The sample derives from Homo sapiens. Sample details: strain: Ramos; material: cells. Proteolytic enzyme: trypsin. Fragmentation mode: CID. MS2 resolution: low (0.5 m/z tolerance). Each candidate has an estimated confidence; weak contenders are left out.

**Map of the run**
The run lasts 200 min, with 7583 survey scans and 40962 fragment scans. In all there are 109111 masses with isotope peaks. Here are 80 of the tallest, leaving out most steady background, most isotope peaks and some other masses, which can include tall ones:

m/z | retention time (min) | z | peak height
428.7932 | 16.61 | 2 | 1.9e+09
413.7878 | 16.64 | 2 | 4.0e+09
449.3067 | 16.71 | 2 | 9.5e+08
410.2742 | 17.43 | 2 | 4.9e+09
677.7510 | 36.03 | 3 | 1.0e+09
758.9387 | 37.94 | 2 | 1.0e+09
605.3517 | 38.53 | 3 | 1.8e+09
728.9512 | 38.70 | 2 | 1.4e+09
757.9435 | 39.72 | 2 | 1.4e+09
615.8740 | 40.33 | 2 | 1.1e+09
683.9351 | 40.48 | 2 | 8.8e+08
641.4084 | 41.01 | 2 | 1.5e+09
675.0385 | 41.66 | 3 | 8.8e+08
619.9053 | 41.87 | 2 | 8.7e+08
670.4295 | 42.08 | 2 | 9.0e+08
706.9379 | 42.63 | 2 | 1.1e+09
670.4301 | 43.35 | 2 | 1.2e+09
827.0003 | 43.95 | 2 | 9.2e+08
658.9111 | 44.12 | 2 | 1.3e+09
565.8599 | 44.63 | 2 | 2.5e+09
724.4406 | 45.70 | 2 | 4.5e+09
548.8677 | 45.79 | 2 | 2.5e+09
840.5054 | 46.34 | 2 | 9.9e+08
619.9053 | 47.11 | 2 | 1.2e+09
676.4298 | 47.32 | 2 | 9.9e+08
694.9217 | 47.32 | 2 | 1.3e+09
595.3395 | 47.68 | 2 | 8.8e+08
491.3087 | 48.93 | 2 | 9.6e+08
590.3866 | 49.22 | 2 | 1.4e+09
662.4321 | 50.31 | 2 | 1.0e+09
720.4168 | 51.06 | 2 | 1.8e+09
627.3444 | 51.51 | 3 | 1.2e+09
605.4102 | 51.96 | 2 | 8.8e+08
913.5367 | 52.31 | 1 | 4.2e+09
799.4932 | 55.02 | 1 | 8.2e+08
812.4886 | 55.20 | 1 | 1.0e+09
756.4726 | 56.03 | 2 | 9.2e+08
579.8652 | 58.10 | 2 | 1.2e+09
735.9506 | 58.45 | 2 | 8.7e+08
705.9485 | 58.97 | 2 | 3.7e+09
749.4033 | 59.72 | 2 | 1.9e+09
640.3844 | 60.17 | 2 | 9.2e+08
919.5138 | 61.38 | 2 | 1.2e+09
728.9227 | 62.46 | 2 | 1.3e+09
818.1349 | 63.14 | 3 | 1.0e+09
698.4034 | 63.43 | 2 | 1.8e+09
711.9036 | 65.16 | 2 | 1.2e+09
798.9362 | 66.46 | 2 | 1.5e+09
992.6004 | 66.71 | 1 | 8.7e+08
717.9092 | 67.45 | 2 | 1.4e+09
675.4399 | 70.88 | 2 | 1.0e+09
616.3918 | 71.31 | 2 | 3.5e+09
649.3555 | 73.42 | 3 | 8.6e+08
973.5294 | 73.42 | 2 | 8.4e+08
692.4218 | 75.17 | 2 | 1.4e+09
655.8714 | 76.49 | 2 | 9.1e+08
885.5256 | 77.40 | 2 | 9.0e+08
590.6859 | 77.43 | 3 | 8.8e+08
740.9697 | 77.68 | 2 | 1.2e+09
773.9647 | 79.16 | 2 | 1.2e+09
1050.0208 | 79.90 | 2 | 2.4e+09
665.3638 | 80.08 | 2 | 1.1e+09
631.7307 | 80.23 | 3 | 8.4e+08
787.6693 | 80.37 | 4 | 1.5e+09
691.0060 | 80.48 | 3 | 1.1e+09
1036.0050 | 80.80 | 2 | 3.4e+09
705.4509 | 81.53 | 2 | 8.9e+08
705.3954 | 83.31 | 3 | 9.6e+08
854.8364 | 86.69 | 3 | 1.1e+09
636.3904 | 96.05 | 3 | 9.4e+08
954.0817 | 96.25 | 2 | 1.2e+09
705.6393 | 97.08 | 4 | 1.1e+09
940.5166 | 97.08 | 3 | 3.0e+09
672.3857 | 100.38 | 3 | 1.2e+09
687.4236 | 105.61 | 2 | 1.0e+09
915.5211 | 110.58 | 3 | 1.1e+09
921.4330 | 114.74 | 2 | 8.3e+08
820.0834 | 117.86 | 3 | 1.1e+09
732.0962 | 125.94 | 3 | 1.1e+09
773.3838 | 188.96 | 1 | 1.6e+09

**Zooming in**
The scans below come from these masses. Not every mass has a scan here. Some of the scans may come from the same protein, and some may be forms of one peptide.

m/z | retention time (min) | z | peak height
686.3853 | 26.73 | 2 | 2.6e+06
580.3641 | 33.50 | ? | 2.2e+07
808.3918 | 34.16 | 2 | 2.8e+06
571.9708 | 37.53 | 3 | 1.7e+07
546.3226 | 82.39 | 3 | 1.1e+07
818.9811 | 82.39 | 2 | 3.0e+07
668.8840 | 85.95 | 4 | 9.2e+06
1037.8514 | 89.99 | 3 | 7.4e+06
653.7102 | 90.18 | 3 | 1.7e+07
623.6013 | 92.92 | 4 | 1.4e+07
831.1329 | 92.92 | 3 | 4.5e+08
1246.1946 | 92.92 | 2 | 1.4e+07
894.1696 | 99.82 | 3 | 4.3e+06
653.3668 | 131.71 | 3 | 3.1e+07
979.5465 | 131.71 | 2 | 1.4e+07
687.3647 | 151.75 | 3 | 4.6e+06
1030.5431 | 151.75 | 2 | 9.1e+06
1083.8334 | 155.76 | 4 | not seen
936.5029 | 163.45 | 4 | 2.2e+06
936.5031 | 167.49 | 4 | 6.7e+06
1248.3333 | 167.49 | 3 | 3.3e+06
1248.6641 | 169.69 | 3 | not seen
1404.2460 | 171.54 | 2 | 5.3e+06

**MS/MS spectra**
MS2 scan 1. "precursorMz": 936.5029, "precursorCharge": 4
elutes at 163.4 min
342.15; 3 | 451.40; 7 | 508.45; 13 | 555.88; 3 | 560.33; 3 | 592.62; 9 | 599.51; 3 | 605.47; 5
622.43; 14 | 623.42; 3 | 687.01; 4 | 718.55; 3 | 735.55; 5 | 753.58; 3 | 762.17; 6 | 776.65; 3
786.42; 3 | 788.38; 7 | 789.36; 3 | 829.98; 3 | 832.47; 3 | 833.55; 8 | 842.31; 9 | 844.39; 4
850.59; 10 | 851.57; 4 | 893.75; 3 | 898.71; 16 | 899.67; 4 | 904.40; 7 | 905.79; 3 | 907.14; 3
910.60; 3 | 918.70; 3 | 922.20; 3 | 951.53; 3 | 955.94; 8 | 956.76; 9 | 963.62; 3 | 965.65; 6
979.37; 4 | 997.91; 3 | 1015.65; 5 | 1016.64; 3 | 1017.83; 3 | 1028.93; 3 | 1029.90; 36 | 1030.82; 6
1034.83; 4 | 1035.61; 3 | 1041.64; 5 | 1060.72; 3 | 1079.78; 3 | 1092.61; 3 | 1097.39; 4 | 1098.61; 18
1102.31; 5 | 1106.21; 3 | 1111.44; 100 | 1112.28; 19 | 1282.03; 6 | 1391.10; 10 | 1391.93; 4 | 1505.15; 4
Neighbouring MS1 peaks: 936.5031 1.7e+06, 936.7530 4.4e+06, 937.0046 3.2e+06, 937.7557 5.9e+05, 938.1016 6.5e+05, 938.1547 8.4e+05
Matched peaks: 451.40 = y1+; 508.45 = y2+; 592.62 = b5++; 605.47 = y3-NH3+; 622.43 = y3+; 623.42 = y3+ isotope; 718.55 = y4-NH3+; 735.55 = y4+; 833.55 = y5-NH3+ or b2-NH3+; 842.31 = b10++; 850.59 = y5+; 851.57 = y5+ isotope; 898.71 = b11++; 963.62 = y6+; 1029.90 = b13++; 1034.83 = y7+; 1111.44 = b14++; 1391.10 = b19++
Call: [+304.2071]-K[+304.2071]LMSDPDSSIIDFYPEDFAIDLNGK[+304.2071] (prob. 0.99)

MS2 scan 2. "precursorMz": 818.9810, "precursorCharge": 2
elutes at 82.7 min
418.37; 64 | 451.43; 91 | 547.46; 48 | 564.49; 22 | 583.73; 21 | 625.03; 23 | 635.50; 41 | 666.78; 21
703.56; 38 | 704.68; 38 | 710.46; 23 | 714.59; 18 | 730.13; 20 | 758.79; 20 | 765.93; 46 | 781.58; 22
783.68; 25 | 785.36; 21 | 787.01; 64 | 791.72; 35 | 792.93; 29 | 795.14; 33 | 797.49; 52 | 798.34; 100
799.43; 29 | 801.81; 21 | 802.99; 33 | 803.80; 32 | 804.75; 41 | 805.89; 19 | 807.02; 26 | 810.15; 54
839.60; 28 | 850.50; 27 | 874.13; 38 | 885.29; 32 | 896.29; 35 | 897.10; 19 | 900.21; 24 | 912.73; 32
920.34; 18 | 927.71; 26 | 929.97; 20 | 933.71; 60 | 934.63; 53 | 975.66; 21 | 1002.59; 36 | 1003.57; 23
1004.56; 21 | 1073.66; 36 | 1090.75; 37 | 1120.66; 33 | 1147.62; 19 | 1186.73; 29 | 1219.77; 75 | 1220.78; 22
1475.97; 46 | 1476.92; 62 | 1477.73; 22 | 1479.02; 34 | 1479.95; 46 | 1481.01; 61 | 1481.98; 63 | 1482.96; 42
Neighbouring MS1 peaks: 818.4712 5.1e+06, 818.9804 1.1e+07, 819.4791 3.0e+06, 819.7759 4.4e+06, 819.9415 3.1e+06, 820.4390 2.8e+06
Matched peaks: 418.37 = b1+; 451.43 = y1+; 547.46 = b2+; 564.49 = y2+; 635.50 = y3+; 710.46 = b3+; 781.58 = y4-NH3+; 810.15 = prec-H2O++; 839.60 = b4+; 927.71 = y5+; 1002.59 = b5+; 1003.57 = b5+ isotope; 1073.66 = b6+; 1090.75 = y6+; 1186.73 = b7+; 1219.77 = y7+; 1220.78 = y7+ isotope
Call: [+304.2071]-LEYEYALK[+304.2071] (prob. 0.99)

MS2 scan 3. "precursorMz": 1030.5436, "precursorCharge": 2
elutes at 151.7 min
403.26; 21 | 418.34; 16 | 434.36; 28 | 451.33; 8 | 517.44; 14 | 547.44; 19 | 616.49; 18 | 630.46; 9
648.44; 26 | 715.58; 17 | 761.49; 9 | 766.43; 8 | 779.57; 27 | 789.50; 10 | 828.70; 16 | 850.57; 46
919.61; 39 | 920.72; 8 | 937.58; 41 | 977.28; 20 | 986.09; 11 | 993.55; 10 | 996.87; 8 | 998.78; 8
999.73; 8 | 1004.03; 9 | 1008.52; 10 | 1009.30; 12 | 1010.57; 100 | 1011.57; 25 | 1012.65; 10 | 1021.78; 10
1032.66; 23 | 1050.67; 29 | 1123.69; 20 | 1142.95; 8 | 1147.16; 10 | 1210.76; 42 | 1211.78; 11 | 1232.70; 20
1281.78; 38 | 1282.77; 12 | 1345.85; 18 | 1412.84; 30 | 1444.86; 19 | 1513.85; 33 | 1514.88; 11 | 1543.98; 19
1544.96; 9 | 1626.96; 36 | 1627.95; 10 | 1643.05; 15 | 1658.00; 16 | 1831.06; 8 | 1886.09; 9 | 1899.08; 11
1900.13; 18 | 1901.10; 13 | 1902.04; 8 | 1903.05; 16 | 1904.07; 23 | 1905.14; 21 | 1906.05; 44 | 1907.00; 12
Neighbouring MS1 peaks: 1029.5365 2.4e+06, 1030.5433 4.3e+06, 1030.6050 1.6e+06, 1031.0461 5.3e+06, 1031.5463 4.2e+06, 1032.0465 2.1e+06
Matched peaks: 403.26 = y3+; 434.36 = b1+; 547.44 = b2+; 630.46 = b3-H2O+; 648.44 = b3+; 761.49 = b4-H2O+; 766.43 = y6+; 779.57 = b4+; 850.57 = b5+; 919.61 = b6-H2O+; 920.72 = b6-H2O+ isotope; 937.58 = b6+; 993.55 = y8-NH3+; 1010.57 = y8+; 1011.57 = y8+ isotope; 1021.78 = prec-H2O++; 1032.66 = b7-H2O+; 1050.67 = b7+; 1123.69 = y9+; 1210.76 = y10+; 1211.78 = y10+ isotope; 1281.78 = y11+; 1282.77 = y11+ isotope; 1412.84 = y12+; 1513.85 = y13+; 1514.88 = y13+ isotope; 1626.96 = y14+; 1627.95 = y14+ isotope; 1658.00 = b12+; 1886.09 = b14+
Call: [+304.2071]-ELTMASLPFTFDVER (prob. 0.99)

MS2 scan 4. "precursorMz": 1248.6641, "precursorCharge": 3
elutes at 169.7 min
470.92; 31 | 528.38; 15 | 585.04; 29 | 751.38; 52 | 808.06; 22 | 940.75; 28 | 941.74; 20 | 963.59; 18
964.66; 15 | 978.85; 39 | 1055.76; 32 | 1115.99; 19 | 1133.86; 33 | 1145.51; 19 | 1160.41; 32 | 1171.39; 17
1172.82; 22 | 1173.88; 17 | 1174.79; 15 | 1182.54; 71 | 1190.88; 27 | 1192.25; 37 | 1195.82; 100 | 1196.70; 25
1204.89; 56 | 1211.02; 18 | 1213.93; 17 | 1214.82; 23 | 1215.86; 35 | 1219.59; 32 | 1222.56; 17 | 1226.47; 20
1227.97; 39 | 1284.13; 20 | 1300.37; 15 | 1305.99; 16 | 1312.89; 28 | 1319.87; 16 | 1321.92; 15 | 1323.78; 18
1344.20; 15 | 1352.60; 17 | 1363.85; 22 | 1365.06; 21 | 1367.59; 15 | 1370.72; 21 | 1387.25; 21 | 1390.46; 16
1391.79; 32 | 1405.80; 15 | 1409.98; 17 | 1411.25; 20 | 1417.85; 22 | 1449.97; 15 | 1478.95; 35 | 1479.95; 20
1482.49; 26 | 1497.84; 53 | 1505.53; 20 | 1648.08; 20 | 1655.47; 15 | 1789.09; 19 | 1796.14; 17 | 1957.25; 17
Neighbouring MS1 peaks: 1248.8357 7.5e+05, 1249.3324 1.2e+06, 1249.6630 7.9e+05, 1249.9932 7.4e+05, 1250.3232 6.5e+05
Matched peaks: 470.92 = y3++; 528.38 = y4++; 585.04 = y5++; 751.38 = b4+; 808.06 = y9++; 940.75 = y3+; 941.74 = y3+ isotope; 963.59 = b6+; 978.85 = y12++; 1055.76 = y4+; 1133.86 = y14++; 1363.85 = b10+; 1449.97 = y8-H2O+; 1478.95 = b11+; 1479.95 = b11+ isotope; 1789.09 = b13+
Call: [+304.2071]-LMSDPDSSIIDFYPEDFAIDLN[+0.9840]GK[+304.2071]K[+304.2071] (prob. 0.90)

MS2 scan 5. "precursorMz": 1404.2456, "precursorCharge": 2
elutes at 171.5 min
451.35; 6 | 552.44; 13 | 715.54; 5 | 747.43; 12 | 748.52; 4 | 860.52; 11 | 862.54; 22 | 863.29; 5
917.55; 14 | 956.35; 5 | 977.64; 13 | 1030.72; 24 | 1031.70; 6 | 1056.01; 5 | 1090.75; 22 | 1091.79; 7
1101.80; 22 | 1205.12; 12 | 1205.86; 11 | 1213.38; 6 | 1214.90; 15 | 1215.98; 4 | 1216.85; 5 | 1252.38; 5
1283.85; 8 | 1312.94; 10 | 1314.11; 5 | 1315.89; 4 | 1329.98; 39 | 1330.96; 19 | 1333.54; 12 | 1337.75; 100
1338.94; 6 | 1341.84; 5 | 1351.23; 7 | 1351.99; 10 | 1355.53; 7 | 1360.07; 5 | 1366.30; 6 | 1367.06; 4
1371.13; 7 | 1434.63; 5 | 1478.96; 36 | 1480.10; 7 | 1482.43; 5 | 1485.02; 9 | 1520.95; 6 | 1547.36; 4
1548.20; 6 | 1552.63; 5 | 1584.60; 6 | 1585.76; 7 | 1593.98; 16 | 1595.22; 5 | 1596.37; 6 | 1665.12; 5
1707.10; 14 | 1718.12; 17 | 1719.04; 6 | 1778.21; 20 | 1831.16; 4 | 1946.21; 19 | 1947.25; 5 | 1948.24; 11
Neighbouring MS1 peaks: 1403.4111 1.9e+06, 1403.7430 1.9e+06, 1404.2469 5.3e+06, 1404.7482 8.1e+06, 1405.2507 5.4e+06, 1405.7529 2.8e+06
Matched peaks: 451.35 = y1+; 552.44 = y2+; 715.54 = y3+; 747.43 = b4+; 748.52 = b4+ isotope; 860.52 = b5+; 862.54 = y4+; 917.55 = b6+; 977.64 = y5+; 1030.72 = b7+; 1031.70 = b7+ isotope; 1090.75 = y6+; 1091.79 = y6+ isotope; 1101.80 = b8+; 1205.86 = y7+; 1214.90 = b9+; 1215.98 = b9+ isotope; 1216.85 = y18++; 1312.94 = b10-NH3+; 1314.11 = b10-NH3+ isotope; 1329.98 = b10+; 1330.96 = b10+ isotope; 1478.96 = y9+; 1480.10 = y9+ isotope; 1593.98 = y10+; 1707.10 = y11+; 1718.12 = b13+; 1719.04 = b13+ isotope; 1778.21 = y12+; 1831.16 = b14+; 1946.21 = b15+; 1947.25 = b15+ isotope; 1948.24 = y14+
Call: [+304.2071]-ANQELGLALDSWDLDFYTK[+304.2071] (prob. 0.99)

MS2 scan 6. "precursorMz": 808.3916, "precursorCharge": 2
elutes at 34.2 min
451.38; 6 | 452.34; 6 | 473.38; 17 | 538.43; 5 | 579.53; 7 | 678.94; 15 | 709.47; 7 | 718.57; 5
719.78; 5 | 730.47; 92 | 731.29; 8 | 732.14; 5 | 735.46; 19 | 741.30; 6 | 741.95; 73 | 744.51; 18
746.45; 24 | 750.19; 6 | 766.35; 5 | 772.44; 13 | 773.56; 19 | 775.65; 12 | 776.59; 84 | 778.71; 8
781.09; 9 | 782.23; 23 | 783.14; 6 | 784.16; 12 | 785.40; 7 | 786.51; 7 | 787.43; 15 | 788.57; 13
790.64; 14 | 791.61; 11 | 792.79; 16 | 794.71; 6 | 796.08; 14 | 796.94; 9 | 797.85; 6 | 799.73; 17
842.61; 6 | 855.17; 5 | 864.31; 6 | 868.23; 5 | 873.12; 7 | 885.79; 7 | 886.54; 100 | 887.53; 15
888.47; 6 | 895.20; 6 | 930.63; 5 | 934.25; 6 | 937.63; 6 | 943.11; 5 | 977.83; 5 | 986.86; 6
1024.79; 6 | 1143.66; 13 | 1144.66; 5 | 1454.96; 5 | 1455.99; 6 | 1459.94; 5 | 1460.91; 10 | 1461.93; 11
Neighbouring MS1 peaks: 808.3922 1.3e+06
Matched peaks: 452.34 = b1+; 473.38 = y4+; 730.47 = b3+; 731.29 = b3+ isotope; 772.44 = y7-NH3+; 799.73 = prec-H2O++; 886.54 = y8+; 887.53 = y8+ isotope; 1143.66 = b7+; 1144.66 = b7+ isotope
Call: [+304.2071]-FYDPSNDNPSR (prob. 0.90)

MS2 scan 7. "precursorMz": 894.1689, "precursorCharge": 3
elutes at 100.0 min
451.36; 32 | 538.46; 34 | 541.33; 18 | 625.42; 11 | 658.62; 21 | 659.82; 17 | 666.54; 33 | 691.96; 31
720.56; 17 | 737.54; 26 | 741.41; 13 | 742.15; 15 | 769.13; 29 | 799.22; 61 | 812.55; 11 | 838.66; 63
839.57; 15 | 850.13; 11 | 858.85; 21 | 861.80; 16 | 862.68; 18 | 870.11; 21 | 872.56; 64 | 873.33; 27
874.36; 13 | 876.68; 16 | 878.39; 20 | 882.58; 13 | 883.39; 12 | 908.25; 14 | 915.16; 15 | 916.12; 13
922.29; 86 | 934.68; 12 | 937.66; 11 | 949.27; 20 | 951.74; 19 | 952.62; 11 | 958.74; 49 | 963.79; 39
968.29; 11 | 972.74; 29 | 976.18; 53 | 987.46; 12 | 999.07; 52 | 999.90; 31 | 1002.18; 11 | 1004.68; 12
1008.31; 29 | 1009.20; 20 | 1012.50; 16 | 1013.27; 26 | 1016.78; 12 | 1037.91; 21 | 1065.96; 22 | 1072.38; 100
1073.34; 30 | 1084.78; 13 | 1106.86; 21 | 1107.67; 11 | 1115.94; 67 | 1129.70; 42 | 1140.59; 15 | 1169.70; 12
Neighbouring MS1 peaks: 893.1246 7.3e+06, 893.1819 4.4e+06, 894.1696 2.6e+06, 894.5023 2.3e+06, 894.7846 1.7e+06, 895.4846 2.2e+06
Matched peaks: 451.36 = y1+; 538.46 = y2+; 666.54 = y3+; 691.96 = b10++; 720.56 = y4-NH3+; 737.54 = y4+; 741.41 = b11++; 799.22 = b12++; 838.66 = y5+; 872.56 = b13++; 922.29 = b14++; 937.66 = y6+; 963.79 = b15-H2O++; 972.74 = b15++; 1008.31 = b16++; 1072.38 = b17++; 1084.78 = y7+; 1106.86 = b18-H2O++; 1115.94 = b18++
Call: [+304.2071]-VLHGQEISVDVDFVTAQSK[+304.2071] (prob. 0.99)

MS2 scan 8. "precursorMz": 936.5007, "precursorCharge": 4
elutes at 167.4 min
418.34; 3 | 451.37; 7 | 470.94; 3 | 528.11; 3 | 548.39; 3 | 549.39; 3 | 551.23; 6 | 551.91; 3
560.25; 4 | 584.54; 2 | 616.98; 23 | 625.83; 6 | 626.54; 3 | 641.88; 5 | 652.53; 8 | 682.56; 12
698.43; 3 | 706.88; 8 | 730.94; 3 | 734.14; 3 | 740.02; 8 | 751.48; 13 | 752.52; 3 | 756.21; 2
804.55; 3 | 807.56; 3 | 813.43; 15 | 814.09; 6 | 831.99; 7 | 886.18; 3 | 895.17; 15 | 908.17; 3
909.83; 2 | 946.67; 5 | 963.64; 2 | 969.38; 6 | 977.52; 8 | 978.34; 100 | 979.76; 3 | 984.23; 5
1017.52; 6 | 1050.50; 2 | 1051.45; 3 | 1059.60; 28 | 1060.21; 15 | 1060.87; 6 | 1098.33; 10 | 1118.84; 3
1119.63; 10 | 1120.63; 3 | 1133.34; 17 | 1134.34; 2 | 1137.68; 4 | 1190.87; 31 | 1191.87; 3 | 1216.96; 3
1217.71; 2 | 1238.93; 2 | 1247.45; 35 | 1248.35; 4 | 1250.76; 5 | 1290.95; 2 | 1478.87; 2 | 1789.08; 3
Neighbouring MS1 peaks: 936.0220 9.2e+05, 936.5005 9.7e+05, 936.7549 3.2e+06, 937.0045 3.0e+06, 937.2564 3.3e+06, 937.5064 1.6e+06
Relative to scan 4, the neutral mass is about 1.00 Da lighter. Shared peaks include scan 4's b4+, b6+, b11+ and y3++.
Matched peaks: 418.34 = b1+; 451.37 = y1+; 470.94 = y3++; 549.39 = b2+; 584.54 = y5++; 616.98 = b9-H2O++; 641.88 = y6++; 652.53 = y12+++; 682.56 = b10++; 698.43 = y7++; 734.14 = y8++; 740.02 = b11++; 751.48 = b4+; 752.52 = b4+ isotope; 804.55 = b12-H2O++; 807.56 = y9++; 813.43 = b12++; 895.17 = b13++; 963.64 = b6+; 978.34 = y12++; 1050.50 = b7+; 1059.60 = y13++; 1119.63 = b8-H2O+; 1120.63 = b8-H2O+ isotope; 1133.34 = y14++; 1137.68 = b8+; 1190.87 = y15++; 1247.45 = y16++; 1250.76 = b9+; 1478.87 = b11+
Call: [+304.2071]-LMSDPDSSIIDFYPEDFAIDLNGK[+304.2071]K[+304.2071] (prob. 0.99)

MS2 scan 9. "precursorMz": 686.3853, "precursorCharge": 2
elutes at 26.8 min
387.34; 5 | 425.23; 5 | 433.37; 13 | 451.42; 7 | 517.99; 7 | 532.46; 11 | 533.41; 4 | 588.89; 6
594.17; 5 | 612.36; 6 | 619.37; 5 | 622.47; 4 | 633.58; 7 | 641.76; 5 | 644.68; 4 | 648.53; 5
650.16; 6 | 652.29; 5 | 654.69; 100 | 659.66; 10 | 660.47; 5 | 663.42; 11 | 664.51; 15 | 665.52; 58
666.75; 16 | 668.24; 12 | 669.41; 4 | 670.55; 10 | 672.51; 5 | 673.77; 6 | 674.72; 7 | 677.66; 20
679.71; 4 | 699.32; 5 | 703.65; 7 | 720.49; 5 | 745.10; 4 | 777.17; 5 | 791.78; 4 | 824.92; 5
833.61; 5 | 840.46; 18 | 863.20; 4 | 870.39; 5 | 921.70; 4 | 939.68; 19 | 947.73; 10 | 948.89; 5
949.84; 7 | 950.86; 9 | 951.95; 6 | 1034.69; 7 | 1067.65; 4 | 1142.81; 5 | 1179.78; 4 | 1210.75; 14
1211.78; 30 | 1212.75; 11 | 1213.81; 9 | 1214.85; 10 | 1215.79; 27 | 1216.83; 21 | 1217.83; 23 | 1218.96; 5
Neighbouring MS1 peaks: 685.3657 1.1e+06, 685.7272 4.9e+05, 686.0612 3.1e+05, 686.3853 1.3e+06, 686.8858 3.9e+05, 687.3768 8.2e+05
Matched peaks: 425.23 = y3+; 433.37 = b1+; 532.46 = b2+; 533.41 = b2+ isotope; 619.37 = b3+; 652.29 = y5+; 677.66 = prec-H2O++; 720.49 = b4+; 833.61 = b5+; 840.46 = y7+; 921.70 = y8-H2O+; 939.68 = y8+; 947.73 = b6+; 948.89 = b6+ isotope; 1034.69 = b7+; 1179.78 = b8-H2O+
Call: [+304.2071]-QVSTLNSYR (prob. 0.90)

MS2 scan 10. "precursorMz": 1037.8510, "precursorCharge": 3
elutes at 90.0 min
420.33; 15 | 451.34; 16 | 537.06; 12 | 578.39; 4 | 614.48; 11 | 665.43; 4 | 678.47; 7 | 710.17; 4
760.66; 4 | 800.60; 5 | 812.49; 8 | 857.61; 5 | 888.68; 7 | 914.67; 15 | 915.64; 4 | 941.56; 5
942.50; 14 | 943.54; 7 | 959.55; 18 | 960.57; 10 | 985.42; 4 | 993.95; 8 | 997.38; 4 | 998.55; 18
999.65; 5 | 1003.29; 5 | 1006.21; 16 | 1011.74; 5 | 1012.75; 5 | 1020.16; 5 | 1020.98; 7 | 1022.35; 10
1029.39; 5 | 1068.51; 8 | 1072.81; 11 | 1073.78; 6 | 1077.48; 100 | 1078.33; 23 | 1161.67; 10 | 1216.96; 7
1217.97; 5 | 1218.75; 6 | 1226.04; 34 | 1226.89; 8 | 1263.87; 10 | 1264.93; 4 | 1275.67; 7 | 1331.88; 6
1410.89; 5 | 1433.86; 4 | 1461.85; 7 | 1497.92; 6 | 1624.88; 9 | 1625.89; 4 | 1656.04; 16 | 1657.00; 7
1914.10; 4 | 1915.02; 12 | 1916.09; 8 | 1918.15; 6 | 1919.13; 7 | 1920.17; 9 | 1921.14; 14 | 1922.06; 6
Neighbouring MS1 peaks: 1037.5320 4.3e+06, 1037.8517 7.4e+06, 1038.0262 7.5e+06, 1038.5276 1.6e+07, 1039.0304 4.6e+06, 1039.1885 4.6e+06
Matched peaks: 451.34 = y1+; 537.06 = y8++; 678.47 = y4+; 710.17 = y12++; 760.66 = y13++; 888.68 = y6+; 941.56 = b9-H2O+; 942.50 = b9-NH3+; 943.54 = b9-NH3+ isotope; 959.55 = b9+; 960.57 = b9+ isotope; 985.42 = y17++; 1011.74 = b20-H2O++; 1072.81 = y8+; 1073.78 = y8+ isotope; 1077.48 = y19++; 1226.04 = y22++; 1331.88 = y11+
Call: MQNNSSPSISPNTSFTSDGSPSPLGGIK[+304.2071] (prob. 0.90)

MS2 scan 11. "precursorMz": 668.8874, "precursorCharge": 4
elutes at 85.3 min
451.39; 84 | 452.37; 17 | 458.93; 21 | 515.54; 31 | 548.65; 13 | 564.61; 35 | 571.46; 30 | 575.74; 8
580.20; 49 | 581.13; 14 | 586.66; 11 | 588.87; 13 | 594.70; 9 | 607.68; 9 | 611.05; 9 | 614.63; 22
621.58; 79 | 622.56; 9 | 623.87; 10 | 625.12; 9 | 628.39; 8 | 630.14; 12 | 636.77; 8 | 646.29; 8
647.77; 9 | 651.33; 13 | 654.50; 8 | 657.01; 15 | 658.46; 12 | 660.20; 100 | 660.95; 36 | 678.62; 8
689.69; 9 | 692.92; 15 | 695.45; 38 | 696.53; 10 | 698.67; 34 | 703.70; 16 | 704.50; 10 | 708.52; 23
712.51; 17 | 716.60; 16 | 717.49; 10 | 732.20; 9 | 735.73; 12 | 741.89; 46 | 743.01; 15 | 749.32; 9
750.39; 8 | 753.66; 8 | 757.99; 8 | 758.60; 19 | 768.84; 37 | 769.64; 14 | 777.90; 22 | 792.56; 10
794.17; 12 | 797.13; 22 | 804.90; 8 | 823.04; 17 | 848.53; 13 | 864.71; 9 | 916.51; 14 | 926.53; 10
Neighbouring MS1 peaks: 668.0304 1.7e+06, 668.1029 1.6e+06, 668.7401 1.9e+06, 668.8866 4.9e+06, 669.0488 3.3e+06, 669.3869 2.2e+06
Matched peaks: 451.39 = y1+; 452.37 = y1+ isotope; 564.61 = y4++; 580.20 = b7++ or y2+; 621.58 = y5++; 660.20 = b8++; 695.45 = y3+; 696.53 = y3+ isotope; 716.60 = b9++; 757.99 = y7++; 916.51 = b5+
Call: [+304.2071]-QIQLELEC[+57.0215]INK[+304.2071]DEK[+304.2071] (prob. 0.99)

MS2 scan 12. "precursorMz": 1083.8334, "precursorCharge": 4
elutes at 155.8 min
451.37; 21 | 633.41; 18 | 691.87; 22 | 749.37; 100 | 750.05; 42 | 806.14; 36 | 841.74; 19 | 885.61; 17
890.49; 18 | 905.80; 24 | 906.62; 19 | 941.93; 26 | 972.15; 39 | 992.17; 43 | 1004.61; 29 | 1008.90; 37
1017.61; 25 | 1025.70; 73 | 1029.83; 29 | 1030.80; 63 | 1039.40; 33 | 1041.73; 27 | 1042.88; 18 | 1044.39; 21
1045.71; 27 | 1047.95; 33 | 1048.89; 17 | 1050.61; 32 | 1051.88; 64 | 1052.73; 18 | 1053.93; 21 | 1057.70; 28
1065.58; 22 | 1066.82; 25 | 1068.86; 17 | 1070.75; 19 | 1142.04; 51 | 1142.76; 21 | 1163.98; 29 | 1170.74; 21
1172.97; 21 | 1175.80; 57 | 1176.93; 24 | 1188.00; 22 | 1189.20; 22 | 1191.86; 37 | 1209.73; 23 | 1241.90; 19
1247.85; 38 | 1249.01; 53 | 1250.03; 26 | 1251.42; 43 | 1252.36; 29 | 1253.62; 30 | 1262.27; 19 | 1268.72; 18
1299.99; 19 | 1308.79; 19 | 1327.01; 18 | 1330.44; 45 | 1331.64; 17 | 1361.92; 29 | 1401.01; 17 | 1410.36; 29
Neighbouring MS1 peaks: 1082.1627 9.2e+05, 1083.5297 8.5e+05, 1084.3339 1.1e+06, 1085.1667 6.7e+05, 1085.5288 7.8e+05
Matched peaks: 451.37 = y1+; 806.14 = y9++; 841.74 = y10++; 885.61 = b5+; 992.17 = y13++; 1025.70 = b15++; 1041.73 = b7+; 1042.88 = b7+ isotope; 1142.04 = y15++; 1170.74 = b8+; 1175.80 = b17++; 1191.86 = y16++; 1249.01 = y17++; 1330.44 = y18++; 1361.92 = b21++; 1410.36 = y19++
Call: [+304.2071]-LPELQGVETELC[+57.0215]YNVNWTAEALPSAEETK[+304.2071]K[+304.2071] (prob. 0.99)

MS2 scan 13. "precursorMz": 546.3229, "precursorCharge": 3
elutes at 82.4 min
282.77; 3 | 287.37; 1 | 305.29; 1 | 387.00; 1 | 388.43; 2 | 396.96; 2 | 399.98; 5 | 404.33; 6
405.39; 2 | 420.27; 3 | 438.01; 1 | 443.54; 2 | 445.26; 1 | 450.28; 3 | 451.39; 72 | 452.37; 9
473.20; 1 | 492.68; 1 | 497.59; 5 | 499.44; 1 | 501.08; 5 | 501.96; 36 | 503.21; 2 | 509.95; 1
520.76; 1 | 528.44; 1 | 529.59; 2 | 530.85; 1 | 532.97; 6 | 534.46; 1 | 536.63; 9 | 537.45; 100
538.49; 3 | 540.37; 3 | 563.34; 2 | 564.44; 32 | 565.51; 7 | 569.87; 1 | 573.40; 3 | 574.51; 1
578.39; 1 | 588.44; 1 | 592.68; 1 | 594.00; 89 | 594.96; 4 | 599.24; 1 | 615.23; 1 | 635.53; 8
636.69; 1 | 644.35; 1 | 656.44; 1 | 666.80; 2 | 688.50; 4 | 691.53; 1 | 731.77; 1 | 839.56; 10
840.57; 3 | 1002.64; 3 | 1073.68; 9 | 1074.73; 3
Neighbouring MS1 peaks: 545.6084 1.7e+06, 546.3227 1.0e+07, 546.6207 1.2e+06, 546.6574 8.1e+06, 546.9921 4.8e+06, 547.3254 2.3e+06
Same neutral mass as scan 2, in a different charge state and at about the same time. Shared peaks include that scan's b4+, b5+, b6+, y1+, y2+ and y3+.
Matched peaks: 282.77 = y2++; 399.98 = y4++; 420.27 = b4++; 451.39 = y1+; 452.37 = y1+ isotope; 501.96 = b5++; 537.45 = b6++; 564.44 = y2+; 565.51 = y2+ isotope; 594.00 = b7++; 635.53 = y3+; 636.69 = y3+ isotope; 839.56 = b4+; 840.57 = b4+ isotope; 1002.64 = b5+; 1073.68 = b6+; 1074.73 = b6+ isotope
Call: [+304.2071]-LEYEYALK[+304.2071] (prob. 0.95)

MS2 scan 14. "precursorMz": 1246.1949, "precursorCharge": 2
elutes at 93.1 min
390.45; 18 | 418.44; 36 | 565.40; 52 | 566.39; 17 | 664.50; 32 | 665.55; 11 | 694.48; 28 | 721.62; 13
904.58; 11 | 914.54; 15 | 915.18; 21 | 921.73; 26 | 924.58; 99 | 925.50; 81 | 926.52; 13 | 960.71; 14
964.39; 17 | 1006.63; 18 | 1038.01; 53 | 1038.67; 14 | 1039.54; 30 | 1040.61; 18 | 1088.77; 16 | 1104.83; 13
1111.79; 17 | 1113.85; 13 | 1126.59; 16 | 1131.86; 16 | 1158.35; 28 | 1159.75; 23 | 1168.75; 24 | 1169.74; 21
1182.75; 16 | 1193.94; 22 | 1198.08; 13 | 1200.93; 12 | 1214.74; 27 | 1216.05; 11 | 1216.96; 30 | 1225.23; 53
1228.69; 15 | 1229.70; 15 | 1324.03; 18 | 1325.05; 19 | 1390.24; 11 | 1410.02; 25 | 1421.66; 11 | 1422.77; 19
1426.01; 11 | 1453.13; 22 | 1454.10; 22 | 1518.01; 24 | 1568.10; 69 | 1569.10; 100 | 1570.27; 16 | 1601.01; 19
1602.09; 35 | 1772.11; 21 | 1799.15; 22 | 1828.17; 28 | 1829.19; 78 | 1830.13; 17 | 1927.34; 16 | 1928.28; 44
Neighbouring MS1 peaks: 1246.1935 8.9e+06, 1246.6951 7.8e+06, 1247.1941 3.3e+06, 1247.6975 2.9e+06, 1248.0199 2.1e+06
Matched peaks: 390.45 = a1+; 418.44 = b1+; 565.40 = y4+; 566.39 = y4+ isotope; 664.50 = b3+; 665.55 = b3+ isotope; 694.48 = y5+; 721.62 = b4+; 914.54 = y13++; 924.58 = y7+; 964.39 = y14++ or b12++; 1038.01 = y15++; 1039.54 = y8+; 1040.61 = y8+ isotope; 1168.75 = y9+; 1169.74 = y9+ isotope; 1324.03 = b7+; 1453.13 = b8+; 1454.10 = b8+ isotope; 1568.10 = b9+; 1601.01 = y10+; 1828.17 = y13+
Call: [+304.2071]-IFVGGIK[+304.2071]EDTEEYNLR (prob. 0.99)

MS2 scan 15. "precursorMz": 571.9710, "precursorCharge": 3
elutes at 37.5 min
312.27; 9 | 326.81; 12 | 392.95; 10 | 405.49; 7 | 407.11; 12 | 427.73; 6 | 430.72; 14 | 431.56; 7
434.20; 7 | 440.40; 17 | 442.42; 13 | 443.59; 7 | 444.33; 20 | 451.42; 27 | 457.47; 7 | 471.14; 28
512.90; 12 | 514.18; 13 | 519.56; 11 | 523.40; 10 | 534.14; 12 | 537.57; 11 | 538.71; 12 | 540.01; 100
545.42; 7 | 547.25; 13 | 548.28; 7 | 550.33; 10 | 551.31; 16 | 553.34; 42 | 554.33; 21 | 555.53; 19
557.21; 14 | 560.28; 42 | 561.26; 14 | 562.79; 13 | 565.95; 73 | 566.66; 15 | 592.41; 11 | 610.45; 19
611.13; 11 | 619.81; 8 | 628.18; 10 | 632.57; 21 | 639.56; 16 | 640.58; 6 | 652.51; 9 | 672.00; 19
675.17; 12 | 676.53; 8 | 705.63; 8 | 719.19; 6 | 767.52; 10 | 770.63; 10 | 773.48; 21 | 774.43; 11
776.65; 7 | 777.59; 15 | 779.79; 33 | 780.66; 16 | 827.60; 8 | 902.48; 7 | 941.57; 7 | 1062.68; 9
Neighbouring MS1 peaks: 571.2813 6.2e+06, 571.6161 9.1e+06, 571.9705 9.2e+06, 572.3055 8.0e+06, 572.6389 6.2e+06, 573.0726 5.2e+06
Matched peaks: 312.27 = y2+; 326.81 = y5++; 427.73 = y7++; 440.40 = y3+; 523.40 = b2+; 553.34 = y4+; 554.33 = y4+ isotope; 565.95 = prec-H2O+++; 592.41 = b3-H2O+; 610.45 = b3+; 652.51 = y5+; 767.52 = y6+; 770.63 = b11++; 773.48 = b4+; 774.43 = b4+ isotope; 941.57 = y8+; 1062.68 = b7+
Call: [+304.2071]-AFSYSSDVIQHR (prob. 0.99)

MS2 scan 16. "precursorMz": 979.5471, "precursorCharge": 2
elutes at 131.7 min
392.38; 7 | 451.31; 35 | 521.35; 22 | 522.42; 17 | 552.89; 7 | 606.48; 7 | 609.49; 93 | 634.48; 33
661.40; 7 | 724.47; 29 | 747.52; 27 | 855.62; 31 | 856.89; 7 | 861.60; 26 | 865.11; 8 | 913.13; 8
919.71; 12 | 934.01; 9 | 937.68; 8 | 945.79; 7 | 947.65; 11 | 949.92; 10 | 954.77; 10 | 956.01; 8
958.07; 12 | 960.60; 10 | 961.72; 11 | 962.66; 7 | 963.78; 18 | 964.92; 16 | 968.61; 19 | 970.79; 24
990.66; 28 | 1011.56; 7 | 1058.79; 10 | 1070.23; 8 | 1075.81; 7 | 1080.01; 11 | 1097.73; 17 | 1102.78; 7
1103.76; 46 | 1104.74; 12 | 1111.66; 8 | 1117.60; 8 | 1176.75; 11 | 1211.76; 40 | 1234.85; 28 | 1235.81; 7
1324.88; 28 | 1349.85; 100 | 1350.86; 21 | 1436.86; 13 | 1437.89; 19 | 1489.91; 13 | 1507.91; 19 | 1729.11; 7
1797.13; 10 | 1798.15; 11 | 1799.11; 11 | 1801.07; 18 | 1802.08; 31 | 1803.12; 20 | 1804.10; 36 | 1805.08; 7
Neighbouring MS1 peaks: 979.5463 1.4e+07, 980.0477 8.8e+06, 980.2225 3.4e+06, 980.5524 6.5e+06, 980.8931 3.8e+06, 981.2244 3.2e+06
Matched peaks: 392.38 = b1+; 451.31 = y1+; 521.35 = b2+; 522.42 = y2+; 606.48 = a3+; 609.49 = y3+; 634.48 = b3+; 724.47 = y4+; 747.52 = b4+; 855.62 = y5+; 861.60 = b5+; 968.61 = y6+; 970.79 = prec-H2O++; 990.66 = b6+; 1075.81 = a7+; 1097.73 = y7+; 1103.76 = b7+; 1104.74 = b7+ isotope; 1211.76 = y8+; 1234.85 = b8+; 1235.81 = b8+ isotope; 1324.88 = y9+; 1349.85 = b9+; 1350.86 = b9+ isotope; 1436.86 = b10+; 1437.89 = y10+; 1489.91 = b11-H2O+; 1507.91 = b11+
Call: [+304.2071]-SELLNELMDSAK[+304.2071] (prob. 0.99)

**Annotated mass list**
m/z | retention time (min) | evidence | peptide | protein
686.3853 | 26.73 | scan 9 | [+304.2071]-QVSTLNSYR | ZNF267
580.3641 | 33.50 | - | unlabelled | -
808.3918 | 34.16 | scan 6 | [+304.2071]-FYDPSNDNPSR | ZFC3H1
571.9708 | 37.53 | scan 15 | [+304.2071]-AFSYSSDVIQHR | ZNF267
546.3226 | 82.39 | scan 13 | [+304.2071]-LEYEYALK[+304.2071] | ZFC3H1
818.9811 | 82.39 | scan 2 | [+304.2071]-LEYEYALK[+304.2071] | ZFC3H1
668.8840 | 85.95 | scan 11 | [+304.2071]-QIQLELEC[+57.0215]INK[+304.2071]DEK[+304.2071] | ZFC3H1
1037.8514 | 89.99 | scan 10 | MQNNSSPSISPNTSFTSDGSPSPLGGIK[+304.2071] | XRN2
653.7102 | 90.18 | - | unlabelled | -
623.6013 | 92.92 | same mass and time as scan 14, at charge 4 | [+304.2071]-IFVGGIK[+304.2071]EDTEEYNLR | HNRNPA3
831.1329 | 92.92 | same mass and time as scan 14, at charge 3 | [+304.2071]-IFVGGIK[+304.2071]EDTEEYNLR | HNRNPA3
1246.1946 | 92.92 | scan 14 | [+304.2071]-IFVGGIK[+304.2071]EDTEEYNLR | HNRNPA3
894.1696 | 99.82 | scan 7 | [+304.2071]-VLHGQEISVDVDFVTAQSK[+304.2071] | ZFC3H1
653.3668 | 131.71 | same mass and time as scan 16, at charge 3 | [+304.2071]-SELLNELMDSAK[+304.2071] | PTCD3
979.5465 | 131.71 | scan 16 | [+304.2071]-SELLNELMDSAK[+304.2071] | PTCD3
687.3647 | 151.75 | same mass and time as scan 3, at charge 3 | [+304.2071]-ELTMASLPFTFDVER | XRN2
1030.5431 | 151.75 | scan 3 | [+304.2071]-ELTMASLPFTFDVER | XRN2
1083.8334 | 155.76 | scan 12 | [+304.2071]-LPELQGVETELC[+57.0215]YNVNWTAEALPSAEETK[+304.2071]K[+304.2071] | PFAS
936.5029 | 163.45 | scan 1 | [+304.2071]-K[+304.2071]LMSDPDSSIIDFYPEDFAIDLNGK[+304.2071] | XRN2
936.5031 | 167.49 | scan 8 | [+304.2071]-LMSDPDSSIIDFYPEDFAIDLNGK[+304.2071]K[+304.2071] | XRN2
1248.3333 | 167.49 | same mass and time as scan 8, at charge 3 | [+304.2071]-LMSDPDSSIIDFYPEDFAIDLNGK[+304.2071]K[+304.2071] | XRN2
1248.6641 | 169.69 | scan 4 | [+304.2071]-LMSDPDSSIIDFYPEDFAIDLN[+0.9840]GK[+304.2071]K[+304.2071] | XRN2
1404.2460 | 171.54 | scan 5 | [+304.2071]-ANQELGLALDSWDLDFYTK[+304.2071] | PFAS

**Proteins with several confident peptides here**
- Scans 1, 3, 4, 8 and 10: 4 peptides of 5'-3' exoribonuclease 2 (XRN2, Q9H0D6). These scans cover residues 316-330, 466-493 and 616-641 of its 950 residues.
- Scans 2, 6, 7, 11 and 13: 4 peptides of Zinc finger C3H1 domain-containing protein (ZFC3H1, O60293). These scans cover residues 234-247, 972-979, 1116-1134 and 1542-1552 of its 1989 residues.
- Scans 5 and 12: 2 peptides of Phosphoribosylformylglycinamidine synthase (PFAS, O15067). These scans cover residues 30-59 and 187-205 of its 1338 residues.
- Scans 9 and 15: 2 peptides of Zinc finger protein 267 (ZNF267, Q14586). These scans cover residues 199-207 and 612-623 of its 743 residues.